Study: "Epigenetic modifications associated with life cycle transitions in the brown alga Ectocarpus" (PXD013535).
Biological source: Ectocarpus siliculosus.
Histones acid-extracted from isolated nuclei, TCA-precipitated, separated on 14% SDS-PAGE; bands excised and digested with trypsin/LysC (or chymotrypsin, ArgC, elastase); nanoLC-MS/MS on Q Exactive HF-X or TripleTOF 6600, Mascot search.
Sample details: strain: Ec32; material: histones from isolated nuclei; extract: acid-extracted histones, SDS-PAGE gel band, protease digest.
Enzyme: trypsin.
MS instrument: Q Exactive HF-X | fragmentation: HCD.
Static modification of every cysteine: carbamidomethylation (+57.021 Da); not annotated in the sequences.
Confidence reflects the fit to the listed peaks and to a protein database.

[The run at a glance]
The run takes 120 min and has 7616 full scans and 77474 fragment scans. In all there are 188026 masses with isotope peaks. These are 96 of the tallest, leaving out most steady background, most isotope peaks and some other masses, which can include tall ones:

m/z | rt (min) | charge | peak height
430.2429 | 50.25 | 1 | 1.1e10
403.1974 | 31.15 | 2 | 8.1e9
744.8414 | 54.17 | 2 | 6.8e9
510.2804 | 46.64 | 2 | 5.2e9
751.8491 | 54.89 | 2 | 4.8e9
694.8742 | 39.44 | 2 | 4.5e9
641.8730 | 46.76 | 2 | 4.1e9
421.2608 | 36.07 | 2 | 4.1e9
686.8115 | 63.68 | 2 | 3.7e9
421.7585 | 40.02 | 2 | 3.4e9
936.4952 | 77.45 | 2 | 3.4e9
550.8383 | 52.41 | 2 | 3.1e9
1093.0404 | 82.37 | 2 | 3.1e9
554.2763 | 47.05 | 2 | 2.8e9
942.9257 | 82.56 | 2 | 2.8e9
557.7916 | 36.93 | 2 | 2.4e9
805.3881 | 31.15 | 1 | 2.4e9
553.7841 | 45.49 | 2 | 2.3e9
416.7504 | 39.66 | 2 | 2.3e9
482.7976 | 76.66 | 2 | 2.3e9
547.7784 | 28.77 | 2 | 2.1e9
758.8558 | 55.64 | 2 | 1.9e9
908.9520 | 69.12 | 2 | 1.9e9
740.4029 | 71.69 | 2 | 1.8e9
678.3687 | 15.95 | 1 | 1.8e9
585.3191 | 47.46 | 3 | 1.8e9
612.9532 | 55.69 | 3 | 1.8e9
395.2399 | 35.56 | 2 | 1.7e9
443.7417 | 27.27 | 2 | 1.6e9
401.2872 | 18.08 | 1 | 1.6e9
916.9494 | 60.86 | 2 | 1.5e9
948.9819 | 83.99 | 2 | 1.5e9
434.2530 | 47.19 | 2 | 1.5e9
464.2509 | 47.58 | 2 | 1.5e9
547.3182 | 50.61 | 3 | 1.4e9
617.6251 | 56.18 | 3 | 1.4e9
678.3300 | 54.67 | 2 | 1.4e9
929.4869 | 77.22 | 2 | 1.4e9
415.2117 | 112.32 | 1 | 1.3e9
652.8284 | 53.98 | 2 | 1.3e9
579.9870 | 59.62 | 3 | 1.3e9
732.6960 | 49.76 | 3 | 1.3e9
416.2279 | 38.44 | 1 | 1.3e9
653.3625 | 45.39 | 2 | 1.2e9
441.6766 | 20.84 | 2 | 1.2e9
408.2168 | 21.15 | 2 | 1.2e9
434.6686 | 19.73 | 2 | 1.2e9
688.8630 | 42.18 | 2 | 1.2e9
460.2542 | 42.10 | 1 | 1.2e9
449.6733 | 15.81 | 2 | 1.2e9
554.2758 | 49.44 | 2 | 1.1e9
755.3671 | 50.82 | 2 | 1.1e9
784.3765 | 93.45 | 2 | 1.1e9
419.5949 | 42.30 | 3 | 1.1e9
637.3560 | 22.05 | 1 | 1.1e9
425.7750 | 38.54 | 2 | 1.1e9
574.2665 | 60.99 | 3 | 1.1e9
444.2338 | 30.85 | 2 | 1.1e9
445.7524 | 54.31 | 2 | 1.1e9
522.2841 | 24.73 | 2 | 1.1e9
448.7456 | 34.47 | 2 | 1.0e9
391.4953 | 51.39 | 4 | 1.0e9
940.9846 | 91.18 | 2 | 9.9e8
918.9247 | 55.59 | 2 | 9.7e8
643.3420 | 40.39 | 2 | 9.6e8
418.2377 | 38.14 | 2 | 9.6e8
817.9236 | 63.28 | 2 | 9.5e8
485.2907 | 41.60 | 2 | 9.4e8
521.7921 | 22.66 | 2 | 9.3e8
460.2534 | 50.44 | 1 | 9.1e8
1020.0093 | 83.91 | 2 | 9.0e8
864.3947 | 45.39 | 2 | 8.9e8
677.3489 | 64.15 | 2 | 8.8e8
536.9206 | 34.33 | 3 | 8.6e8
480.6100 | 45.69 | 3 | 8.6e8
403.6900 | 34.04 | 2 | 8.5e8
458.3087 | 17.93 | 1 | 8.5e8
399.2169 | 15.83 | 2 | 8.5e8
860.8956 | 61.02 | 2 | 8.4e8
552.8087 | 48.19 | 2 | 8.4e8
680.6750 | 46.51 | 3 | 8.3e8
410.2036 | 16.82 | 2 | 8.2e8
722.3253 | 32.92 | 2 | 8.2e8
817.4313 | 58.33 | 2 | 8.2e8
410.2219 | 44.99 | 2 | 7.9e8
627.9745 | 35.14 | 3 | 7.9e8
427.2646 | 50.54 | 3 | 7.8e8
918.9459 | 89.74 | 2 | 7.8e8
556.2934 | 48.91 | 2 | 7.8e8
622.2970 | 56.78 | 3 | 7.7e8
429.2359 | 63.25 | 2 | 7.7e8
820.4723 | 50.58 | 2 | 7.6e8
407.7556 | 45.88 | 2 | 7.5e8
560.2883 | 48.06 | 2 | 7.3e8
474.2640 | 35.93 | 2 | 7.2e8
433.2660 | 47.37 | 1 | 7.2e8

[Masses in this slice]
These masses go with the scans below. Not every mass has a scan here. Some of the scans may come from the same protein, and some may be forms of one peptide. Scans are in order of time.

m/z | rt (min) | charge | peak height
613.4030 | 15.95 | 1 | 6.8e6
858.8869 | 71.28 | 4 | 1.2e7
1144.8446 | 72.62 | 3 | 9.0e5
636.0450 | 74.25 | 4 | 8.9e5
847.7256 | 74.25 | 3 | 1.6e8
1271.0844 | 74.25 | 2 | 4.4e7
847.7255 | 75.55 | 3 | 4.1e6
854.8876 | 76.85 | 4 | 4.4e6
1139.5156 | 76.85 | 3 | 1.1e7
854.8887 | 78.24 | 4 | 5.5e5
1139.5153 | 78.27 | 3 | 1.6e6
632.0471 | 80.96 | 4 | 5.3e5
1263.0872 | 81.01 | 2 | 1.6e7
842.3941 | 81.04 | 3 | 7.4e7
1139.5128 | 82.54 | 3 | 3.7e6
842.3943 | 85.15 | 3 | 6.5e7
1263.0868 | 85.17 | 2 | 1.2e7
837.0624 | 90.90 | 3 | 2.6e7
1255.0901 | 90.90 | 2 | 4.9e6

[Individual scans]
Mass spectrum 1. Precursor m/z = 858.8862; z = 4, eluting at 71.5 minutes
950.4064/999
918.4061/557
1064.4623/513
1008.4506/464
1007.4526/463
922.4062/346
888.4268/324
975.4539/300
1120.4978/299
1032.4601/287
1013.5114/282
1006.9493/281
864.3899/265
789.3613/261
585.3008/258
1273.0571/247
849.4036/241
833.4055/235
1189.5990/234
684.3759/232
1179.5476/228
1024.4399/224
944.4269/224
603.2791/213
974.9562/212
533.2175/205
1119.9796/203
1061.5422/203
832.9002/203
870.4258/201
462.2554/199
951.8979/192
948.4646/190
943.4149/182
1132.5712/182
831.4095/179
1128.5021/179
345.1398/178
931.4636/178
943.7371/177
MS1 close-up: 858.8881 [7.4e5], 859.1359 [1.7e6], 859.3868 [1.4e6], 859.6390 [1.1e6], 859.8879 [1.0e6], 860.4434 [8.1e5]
Marked peaks:
y17++	950.41
y19++	1064.46
y18++ iso1	1007.45
b8	888.43
b9	975.45
y18++	1006.95
y15++	864.39
b7	789.36
PTSLW internal	585.30
y23++	1273.06
PTSLWV internal	684.38
b6	603.28
y20-NH3++	1119.98
b8-H2O	870.43
y4	462.26
y20++	1128.50
TQD internal	345.14
Peptide: GM[Oxidation]PTSLWVSTTQDLGDDM[Dioxidation]TANLRADMDIDSK (confidence 0.15) / GM[Oxidation]PTSLWVSTTQDLGDDMTANLRADM[Dioxidation]DIDSK (confidence 0.15) / another sequence or form (confidence 0.70)
The site of the modification is ambiguous.

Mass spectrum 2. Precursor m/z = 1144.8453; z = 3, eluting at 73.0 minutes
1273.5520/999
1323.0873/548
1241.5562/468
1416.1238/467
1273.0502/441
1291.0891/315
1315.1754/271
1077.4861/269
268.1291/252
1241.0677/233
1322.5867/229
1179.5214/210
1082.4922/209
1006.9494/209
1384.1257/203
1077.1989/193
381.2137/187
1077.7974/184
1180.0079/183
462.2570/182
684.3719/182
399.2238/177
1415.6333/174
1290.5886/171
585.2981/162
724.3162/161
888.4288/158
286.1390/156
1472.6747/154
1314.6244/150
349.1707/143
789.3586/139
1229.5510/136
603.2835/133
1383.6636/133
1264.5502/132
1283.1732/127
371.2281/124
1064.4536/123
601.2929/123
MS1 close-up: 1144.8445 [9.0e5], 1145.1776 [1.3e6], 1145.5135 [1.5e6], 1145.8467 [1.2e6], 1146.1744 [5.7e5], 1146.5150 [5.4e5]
Marked peaks:
y23++ iso1	1273.55
y24++ iso1	1323.09
y25++ iso1	1416.12
y23++	1273.05
PTS-H2O internal	268.13
y24++	1322.59
y9	1082.49
y18++	1006.95
y4	462.26
PTSLWV internal	684.37
PTSL internal	399.22
y25++	1415.63
b8	888.43
PTS internal	286.14
y3	349.17
b7	789.36
y22++	1229.55
b6	603.28
y23-NH3++	1264.55
y19++	1064.45
Peptide: GM[Oxidation]PTSLWVSTTQDLGDDMTANLRADM[Dioxidation]DIDSK (confidence 0.25) / GM[Oxidation]PTSLWVSTTQDLGDDM[Dioxidation]TANLRADMDIDSK (confidence 0.10) / another sequence or form (confidence 0.65)
The site of the modification is ambiguous.

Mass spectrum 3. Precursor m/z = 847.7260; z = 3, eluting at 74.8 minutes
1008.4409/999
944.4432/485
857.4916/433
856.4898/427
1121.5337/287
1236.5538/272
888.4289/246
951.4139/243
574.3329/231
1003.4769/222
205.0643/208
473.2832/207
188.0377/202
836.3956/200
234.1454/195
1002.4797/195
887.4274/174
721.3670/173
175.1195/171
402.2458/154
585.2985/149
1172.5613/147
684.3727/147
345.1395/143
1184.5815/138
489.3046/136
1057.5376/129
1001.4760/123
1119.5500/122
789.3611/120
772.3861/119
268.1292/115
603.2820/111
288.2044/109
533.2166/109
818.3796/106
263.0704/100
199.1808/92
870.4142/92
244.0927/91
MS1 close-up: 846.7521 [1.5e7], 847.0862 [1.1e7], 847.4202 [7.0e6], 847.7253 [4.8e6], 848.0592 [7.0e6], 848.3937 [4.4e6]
Marked peaks:
y9	1008.44
y9-CH4SO	944.44
y10	1121.53
y11	1236.55
b8	888.43
y8	951.41
y5	574.33
b2	205.06
y4	473.28
y7	836.40
y8-CH4SO	887.43
y6	721.37
y1	175.12
y3	402.25
y11-CH4SO	1172.56
PTSLWV internal	684.37
TQD internal	345.14
b7	789.36
b6	603.28
y2	288.20
y7-H2O	818.38
DM[Oxidation] internal	263.07
b8-H2O	870.41
QD internal	244.09
Peptide: GM[Oxidation]PTSLWVSTTQDLGDDM[Oxidation]TANLR (confidence 0.99)

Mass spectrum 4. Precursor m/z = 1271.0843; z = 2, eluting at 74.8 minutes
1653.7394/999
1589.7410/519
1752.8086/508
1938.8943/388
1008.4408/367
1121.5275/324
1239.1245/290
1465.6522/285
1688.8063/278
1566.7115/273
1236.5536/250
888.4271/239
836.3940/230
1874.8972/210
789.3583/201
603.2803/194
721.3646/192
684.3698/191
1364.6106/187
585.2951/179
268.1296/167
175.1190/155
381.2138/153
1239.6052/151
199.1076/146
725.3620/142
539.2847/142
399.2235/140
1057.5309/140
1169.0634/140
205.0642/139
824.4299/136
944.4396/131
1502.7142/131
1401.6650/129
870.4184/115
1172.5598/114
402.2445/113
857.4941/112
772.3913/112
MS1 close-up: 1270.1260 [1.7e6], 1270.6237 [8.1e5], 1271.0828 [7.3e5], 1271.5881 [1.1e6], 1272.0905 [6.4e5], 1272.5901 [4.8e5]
Same neutral mass as scan 3, at another charge and at about the same time. Shared peaks include that scan's b8, y1, y3, y6, y7, y9, y10 and y11.
Marked peaks:
y15	1653.74
y15-CH4SO	1589.74
y16	1752.81
y17	1938.89
y9	1008.44
y10	1121.53
y13	1465.65
y16-CH4SO	1688.81
y14	1566.71
y11	1236.55
b8	888.43
y7	836.39
y17-CH4SO	1874.90
b7	789.36
b6	603.28
y6	721.36
PTSLWV internal	684.37
y12	1364.61
y1	175.12
PT internal	199.11
b7-CH4SO	725.36
b6-CH4SO	539.28
PTSL internal	399.22
y10-CH4SO	1057.53
y21++	1169.06
b2	205.06
b8-CH4SO	824.43
y9-CH4SO	944.44
y14-CH4SO	1502.71
y13-CH4SO	1401.67
b8-H2O	870.42
y11-CH4SO	1172.56
y3	402.24
y7-CH4SO	772.39
Peptide: GM[Oxidation]PTSLWVSTTQDLGDDM[Oxidation]TANLR (confidence 0.99)

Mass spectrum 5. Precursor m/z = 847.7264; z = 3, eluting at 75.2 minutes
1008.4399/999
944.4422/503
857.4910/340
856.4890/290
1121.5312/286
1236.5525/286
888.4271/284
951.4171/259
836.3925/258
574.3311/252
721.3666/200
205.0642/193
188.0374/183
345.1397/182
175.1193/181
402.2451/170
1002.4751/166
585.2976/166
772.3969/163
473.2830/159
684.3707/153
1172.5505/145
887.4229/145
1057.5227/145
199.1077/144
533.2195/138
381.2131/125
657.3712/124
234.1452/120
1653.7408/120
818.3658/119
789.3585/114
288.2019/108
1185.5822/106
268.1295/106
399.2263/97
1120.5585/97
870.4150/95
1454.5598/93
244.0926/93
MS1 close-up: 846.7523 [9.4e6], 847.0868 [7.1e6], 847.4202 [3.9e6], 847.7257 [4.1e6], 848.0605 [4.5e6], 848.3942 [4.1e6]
Same precursor as scan 3 and at about the same time. Shared peaks include scan 3's y4, y5, y6, y7, y8, y9, y10 and y11.
Marked peaks:
y9	1008.44
y9-CH4SO	944.44
y10	1121.53
y11	1236.55
b8	888.43
y8	951.42
y7	836.39
y5	574.33
y6	721.37
b2	205.06
TQD internal	345.14
y1	175.12
y3	402.25
y7-CH4SO	772.40
y4	473.28
PTSLWV internal	684.37
y11-CH4SO	1172.55
y8-CH4SO	887.42
y10-CH4SO	1057.52
PT internal	199.11
y6-CH4SO	657.37
y15	1653.74
y15-H2O++	818.37
b7	789.36
y2	288.20
PTSL internal	399.23
b8-H2O	870.42
QD internal	244.09
Peptide: GM[Oxidation]PTSLWVSTTQDLGDDM[Oxidation]TANLR (confidence 0.99)

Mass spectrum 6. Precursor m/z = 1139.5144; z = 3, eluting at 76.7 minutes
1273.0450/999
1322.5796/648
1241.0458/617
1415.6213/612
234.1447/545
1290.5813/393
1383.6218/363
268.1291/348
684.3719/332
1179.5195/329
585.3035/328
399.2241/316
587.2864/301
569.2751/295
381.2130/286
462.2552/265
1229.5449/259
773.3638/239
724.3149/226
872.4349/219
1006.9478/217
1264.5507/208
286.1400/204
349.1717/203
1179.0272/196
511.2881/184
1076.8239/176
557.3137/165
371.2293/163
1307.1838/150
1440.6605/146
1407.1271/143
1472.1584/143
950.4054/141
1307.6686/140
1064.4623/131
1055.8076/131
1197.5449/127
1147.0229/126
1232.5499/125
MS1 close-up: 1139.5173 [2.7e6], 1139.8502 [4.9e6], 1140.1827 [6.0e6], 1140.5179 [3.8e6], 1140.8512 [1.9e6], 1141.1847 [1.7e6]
Marked peaks:
y23++	1273.05
y24++	1322.58
y25++	1415.62
y2	234.14
y24-CH4SO++	1290.58
y25-CH4SO++	1383.62
PTS-H2O internal	268.13
PTSLWV internal	684.37
y21++ iso1	1179.52
PTSLW internal	585.30
PTSL internal	399.22
b6	587.29
b6-H2O	569.28
y4	462.26
y22++	1229.54
b7	773.36
y6	724.31
b8	872.43
y18++	1006.95
y23-NH3++	1264.55
PTS internal	286.14
y3	349.17
y21++	1179.03
y29+++	1076.82
y25-NH3++	1407.13
y26++	1472.16
y17++	950.41
y19++	1064.46
y22-CH4SO++	1197.54
Peptide: GMPTSLWVSTTQDLGDDM[Oxidation]TANLRADM[Oxidation]DIDSK (confidence 0.90)

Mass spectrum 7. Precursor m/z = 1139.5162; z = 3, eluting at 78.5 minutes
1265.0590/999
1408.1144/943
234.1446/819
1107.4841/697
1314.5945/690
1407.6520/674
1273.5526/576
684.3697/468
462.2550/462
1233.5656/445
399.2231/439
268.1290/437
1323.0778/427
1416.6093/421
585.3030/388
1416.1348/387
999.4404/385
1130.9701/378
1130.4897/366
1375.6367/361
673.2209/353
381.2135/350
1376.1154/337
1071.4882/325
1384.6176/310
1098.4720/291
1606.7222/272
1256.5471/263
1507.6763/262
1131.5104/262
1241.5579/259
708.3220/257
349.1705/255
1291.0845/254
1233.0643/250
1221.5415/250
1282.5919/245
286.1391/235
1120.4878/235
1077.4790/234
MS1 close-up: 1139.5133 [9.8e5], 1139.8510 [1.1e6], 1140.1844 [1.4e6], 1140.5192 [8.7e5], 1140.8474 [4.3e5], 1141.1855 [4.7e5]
Same precursor as scan 6, but 2 min later. A modification may sit on another residue here, which would move the fragments between the two sites. Shared peaks include scan 6's y2, y3 and y4.
Marked peaks:
y23++	1265.06
y2	234.14
y24++	1314.59
y25++	1407.65
PTSLWV internal	684.37
y4	462.26
y23-CH4SO++ iso1	1233.57
PTSL internal	399.22
PTS-H2O internal	268.13
PTSLW internal	585.30
y25-CH4SO++	1375.64
y29+++	1071.49
y29++	1606.72
y23-NH3++	1256.55
y27++	1507.68
y6	708.32
y3	349.17
y23-CH4SO++	1233.06
y22++	1221.54
y24-CH4SO++	1282.59
PTS internal	286.14
y20++	1120.49
Peptide: GM[Oxidation]PTSLWVSTTQDLGDDM[Oxidation]TANLRADMDIDSK (confidence 0.90)

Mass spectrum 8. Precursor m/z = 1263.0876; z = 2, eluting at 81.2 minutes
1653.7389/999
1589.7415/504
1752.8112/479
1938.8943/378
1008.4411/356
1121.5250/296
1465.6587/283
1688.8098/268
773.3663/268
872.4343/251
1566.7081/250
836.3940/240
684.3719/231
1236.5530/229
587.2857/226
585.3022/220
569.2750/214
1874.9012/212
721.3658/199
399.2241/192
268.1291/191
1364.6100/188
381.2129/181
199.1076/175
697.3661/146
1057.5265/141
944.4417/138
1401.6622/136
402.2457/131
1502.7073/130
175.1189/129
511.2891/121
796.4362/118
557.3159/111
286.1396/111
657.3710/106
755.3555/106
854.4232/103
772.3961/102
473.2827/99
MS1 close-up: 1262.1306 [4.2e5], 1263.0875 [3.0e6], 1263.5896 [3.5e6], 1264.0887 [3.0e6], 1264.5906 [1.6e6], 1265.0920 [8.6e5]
Against scan 4, this peptide measures about 15.99 Da lighter. The peaks in common include scan 4's y10, y11, y12, y13, y14, y15, y16 and y17. Shifted by that mass: that scan's b6 to 587.29, b7 to 773.37, b8 to 872.43.
Marked peaks:
y15	1653.74
y15-CH4SO	1589.74
y16	1752.81
y17	1938.89
y9	1008.44
y10	1121.53
y13	1465.66
y16-CH4SO	1688.81
b7	773.37
b8	872.43
y14	1566.71
y7	836.39
PTSLWV internal	684.37
y11	1236.55
b6	587.29
PTSLW internal	585.30
b6-H2O	569.28
y6	721.37
PTSL internal	399.22
PTS-H2O internal	268.13
y12	1364.61
PT internal	199.11
y10-CH4SO	1057.53
y9-CH4SO	944.44
y13-CH4SO	1401.66
y3	402.25
y14-CH4SO	1502.71
y1	175.12
PTS internal	286.14
y6-CH4SO	657.37
b7-H2O	755.36
b8-H2O	854.42
y7-CH4SO	772.40
y4	473.28
Peptide: GMPTSLWVSTTQDLGDDM[Oxidation]TANLR (confidence 0.99)

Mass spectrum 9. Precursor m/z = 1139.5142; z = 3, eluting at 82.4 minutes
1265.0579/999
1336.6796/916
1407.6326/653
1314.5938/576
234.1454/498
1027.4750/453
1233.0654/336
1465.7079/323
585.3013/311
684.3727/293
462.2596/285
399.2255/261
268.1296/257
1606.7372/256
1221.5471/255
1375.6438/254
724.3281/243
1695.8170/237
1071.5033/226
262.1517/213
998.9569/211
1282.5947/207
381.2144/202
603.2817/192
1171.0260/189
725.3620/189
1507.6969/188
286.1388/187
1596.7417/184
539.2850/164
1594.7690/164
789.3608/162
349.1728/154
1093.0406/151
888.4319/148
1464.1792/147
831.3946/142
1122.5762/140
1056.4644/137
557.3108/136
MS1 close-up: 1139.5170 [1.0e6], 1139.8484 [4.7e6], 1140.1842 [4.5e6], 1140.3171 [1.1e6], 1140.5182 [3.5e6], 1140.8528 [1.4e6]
The same precursor as scan 6, but 6 min later. A modification may sit on another residue here, which would move the fragments between the two sites. Shared peaks include that scan's y2, y3, y4 and y6.
Marked peaks:
y23++	1265.06
y25++	1407.63
y24++	1314.59
y2	234.15
y23-CH4SO++	1233.07
y13	1465.71
PTSLW internal	585.30
PTSLWV internal	684.37
y4	462.26
PTSL internal	399.23
PTS-H2O internal	268.13
y29++	1606.74
y22++	1221.55
y25-CH4SO++	1375.64
y6	724.33
y29+++	1071.50
y18++	998.96
y24-CH4SO++	1282.59
b6	603.28
y21++	1171.03
b7-CH4SO	725.36
y27++	1507.70
PTS internal	286.14
y14	1596.74
b6-CH4SO	539.29
b7	789.36
y3	349.17
b8	888.43
y26++	1464.18
y19++	1056.46
Peptide: GM[Oxidation]PTSLWVSTTQDLGDDMTANLRADM[Oxidation]DIDSK (confidence 0.95)

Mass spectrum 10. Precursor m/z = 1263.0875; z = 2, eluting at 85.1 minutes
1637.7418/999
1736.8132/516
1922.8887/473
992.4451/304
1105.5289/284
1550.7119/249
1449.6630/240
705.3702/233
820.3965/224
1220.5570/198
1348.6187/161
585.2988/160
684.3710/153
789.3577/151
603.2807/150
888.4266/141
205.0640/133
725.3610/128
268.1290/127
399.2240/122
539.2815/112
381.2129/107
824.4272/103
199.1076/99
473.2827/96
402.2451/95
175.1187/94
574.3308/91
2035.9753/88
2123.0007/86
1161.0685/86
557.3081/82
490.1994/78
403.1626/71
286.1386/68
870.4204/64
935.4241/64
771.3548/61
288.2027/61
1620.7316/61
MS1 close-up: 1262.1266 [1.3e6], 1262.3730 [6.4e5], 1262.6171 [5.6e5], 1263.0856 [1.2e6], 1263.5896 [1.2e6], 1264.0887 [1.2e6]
Same precursor as scan 8, but 4 min later. A modification may sit on another residue here, which would move the fragments between the two sites. Shared peaks include that scan's y1, y3 and y4.
Marked peaks:
y15	1637.74
y16	1736.81
y17	1922.89
y9	992.45
y10	1105.53
y14	1550.71
y13	1449.66
y6	705.37
y7	820.40
y11	1220.56
y12	1348.62
PTSLW internal	585.30
PTSLWV internal	684.37
b7	789.36
b6	603.28
b8	888.43
b2	205.06
b7-CH4SO	725.36
PTS-H2O internal	268.13
PTSL internal	399.22
b6-CH4SO	539.28
b8-CH4SO	824.43
PT internal	199.11
y4	473.28
y3	402.25
y1	175.12
y5	574.33
y18	2035.98
y19	2123.00
y5-NH3	557.31
b5	490.20
b4	403.16
PTS internal	286.14
b8-H2O	870.42
y8	935.42
b7-H2O	771.35
y2	288.20
Peptide: GM[Oxidation]PTSLWVSTTQDLGDDMTANLR (confidence 0.99)

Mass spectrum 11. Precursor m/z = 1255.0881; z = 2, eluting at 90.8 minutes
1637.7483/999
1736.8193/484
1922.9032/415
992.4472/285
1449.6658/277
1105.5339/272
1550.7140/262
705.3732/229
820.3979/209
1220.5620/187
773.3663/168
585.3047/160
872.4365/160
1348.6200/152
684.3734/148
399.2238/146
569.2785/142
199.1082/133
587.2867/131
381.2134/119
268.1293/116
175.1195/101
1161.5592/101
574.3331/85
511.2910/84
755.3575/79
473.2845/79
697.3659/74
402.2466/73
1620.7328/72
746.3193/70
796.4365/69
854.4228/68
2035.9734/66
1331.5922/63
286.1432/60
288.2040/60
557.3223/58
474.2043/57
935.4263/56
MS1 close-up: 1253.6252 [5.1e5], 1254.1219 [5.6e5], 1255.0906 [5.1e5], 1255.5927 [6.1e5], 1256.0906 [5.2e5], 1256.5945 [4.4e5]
Relative to scan 10, the neutral mass is about 16.00 Da lighter. The peaks in common include scan 10's y11, y12, y13, y14, y15, y16, y17 and y18. Shifted by that mass: that scan's b5 to 474.20, b6 to 587.29, b7 to 773.37, b8 to 872.44.
Marked peaks:
y15	1637.75
y16	1736.82
y17	1922.90
y9	992.45
y13	1449.67
y10	1105.53
y14	1550.71
y6	705.37
y7	820.40
y11	1220.56
b7	773.37
PTSLW internal	585.30
b8	872.44
y12	1348.62
PTSLWV internal	684.37
PTSL internal	399.22
b6-H2O	569.28
PT internal	199.11
b6	587.29
PTS-H2O internal	268.13
y1	175.12
b11	1161.56
y5	574.33
b7-H2O	755.36
y4	473.28
y3	402.25
y15-NH3	1620.73
b8-H2O	854.42
y18	2035.97
y12-NH3	1331.59
PTS internal	286.14
y2	288.20
b5	474.20
y8	935.43
Peptide: GMPTSLWVSTTQDLGDDMTANLR (confidence 0.99)

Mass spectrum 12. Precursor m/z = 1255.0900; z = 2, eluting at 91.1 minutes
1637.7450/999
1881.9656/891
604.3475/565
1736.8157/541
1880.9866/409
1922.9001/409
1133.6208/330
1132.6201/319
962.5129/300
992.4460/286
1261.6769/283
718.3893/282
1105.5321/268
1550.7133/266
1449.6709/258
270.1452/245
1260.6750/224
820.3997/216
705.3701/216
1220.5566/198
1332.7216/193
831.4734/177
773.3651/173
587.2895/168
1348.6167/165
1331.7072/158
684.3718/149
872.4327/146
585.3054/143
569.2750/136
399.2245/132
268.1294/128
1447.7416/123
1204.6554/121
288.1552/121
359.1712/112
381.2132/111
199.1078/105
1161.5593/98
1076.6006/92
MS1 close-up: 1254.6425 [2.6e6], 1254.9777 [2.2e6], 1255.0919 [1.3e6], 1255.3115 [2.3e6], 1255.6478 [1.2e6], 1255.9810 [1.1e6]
Same precursor as scan 11 and at about the same time. Recurring here: scan 11's y10, y11, y12, y13, y14, y15, y16 and y17.
Marked peaks:
y15	1637.75
y16	1736.82
y17	1922.90
y9	992.45
y10	1105.53
y14	1550.71
y13	1449.67
VST-H2O internal	270.15
y7	820.40
y6	705.37
y11	1220.56
b7	773.37
b6	587.29
y12	1348.62
PTSLWV internal	684.37
b8	872.43
PTSLW internal	585.31
b6-H2O	569.28
PTSL internal	399.22
VST internal	288.16
PT internal	199.11
b11	1161.56
Peptide: GMPTSLWVSTTQDLGDDMTANLR (confidence 0.99)

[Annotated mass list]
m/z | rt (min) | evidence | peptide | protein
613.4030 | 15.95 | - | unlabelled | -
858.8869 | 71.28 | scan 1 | GM[Oxidation]PTSLWVSTTQDLGDDM[Dioxidation]TANLRADMDIDSK (only a guess) | Adhesin domain-containing protein (D8LJ91), if the peptide is right
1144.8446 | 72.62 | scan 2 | GM[Oxidation]PTSLWVSTTQDLGDDMTANLRADM[Dioxidation]DIDSK (only a guess) | Adhesin domain-containing protein (D8LJ91), if the peptide is right
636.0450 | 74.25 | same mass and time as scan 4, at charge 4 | GM[Oxidation]PTSLWVSTTQDLGDDM[Oxidation]TANLR | Adhesin domain-containing protein (D8LJ91)
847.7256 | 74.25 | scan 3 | GM[Oxidation]PTSLWVSTTQDLGDDM[Oxidation]TANLR | Adhesin domain-containing protein (D8LJ91)
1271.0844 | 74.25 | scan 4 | GM[Oxidation]PTSLWVSTTQDLGDDM[Oxidation]TANLR | Adhesin domain-containing protein (D8LJ91)
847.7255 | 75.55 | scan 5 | GM[Oxidation]PTSLWVSTTQDLGDDM[Oxidation]TANLR | Adhesin domain-containing protein (D8LJ91)
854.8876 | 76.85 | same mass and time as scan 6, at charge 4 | GMPTSLWVSTTQDLGDDM[Oxidation]TANLRADM[Oxidation]DIDSK | Adhesin domain-containing protein (D8LJ91)
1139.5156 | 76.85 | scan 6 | GMPTSLWVSTTQDLGDDM[Oxidation]TANLRADM[Oxidation]DIDSK | Adhesin domain-containing protein (D8LJ91)
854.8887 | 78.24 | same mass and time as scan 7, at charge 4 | GM[Oxidation]PTSLWVSTTQDLGDDM[Oxidation]TANLRADMDIDSK | Adhesin domain-containing protein (D8LJ91)
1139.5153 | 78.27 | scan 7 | GM[Oxidation]PTSLWVSTTQDLGDDM[Oxidation]TANLRADMDIDSK | Adhesin domain-containing protein (D8LJ91)
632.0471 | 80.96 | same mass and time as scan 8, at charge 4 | GMPTSLWVSTTQDLGDDM[Oxidation]TANLR | Adhesin domain-containing protein (D8LJ91)
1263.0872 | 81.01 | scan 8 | GMPTSLWVSTTQDLGDDM[Oxidation]TANLR | Adhesin domain-containing protein (D8LJ91)
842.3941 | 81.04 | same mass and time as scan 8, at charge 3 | GMPTSLWVSTTQDLGDDM[Oxidation]TANLR | Adhesin domain-containing protein (D8LJ91)
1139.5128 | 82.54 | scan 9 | GM[Oxidation]PTSLWVSTTQDLGDDMTANLRADM[Oxidation]DIDSK | Adhesin domain-containing protein (D8LJ91)
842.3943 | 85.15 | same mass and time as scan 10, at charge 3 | GM[Oxidation]PTSLWVSTTQDLGDDMTANLR | Adhesin domain-containing protein (D8LJ91)
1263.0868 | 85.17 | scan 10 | GM[Oxidation]PTSLWVSTTQDLGDDMTANLR | Adhesin domain-containing protein (D8LJ91)
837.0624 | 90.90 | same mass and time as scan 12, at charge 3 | GMPTSLWVSTTQDLGDDMTANLR | Adhesin domain-containing protein (D8LJ91)
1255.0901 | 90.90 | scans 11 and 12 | GMPTSLWVSTTQDLGDDMTANLR | Adhesin domain-containing protein (D8LJ91)

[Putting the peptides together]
- Scans 3, 4, 5, 6, 7, 8, 9, 10, 11 and 12: 2 peptides of Adhesin domain-containing protein (Esi_0024_0144, D8LJ91). These scans cover residues 99-129 of its 292 residues. Scans 1 and 2 may belong here too.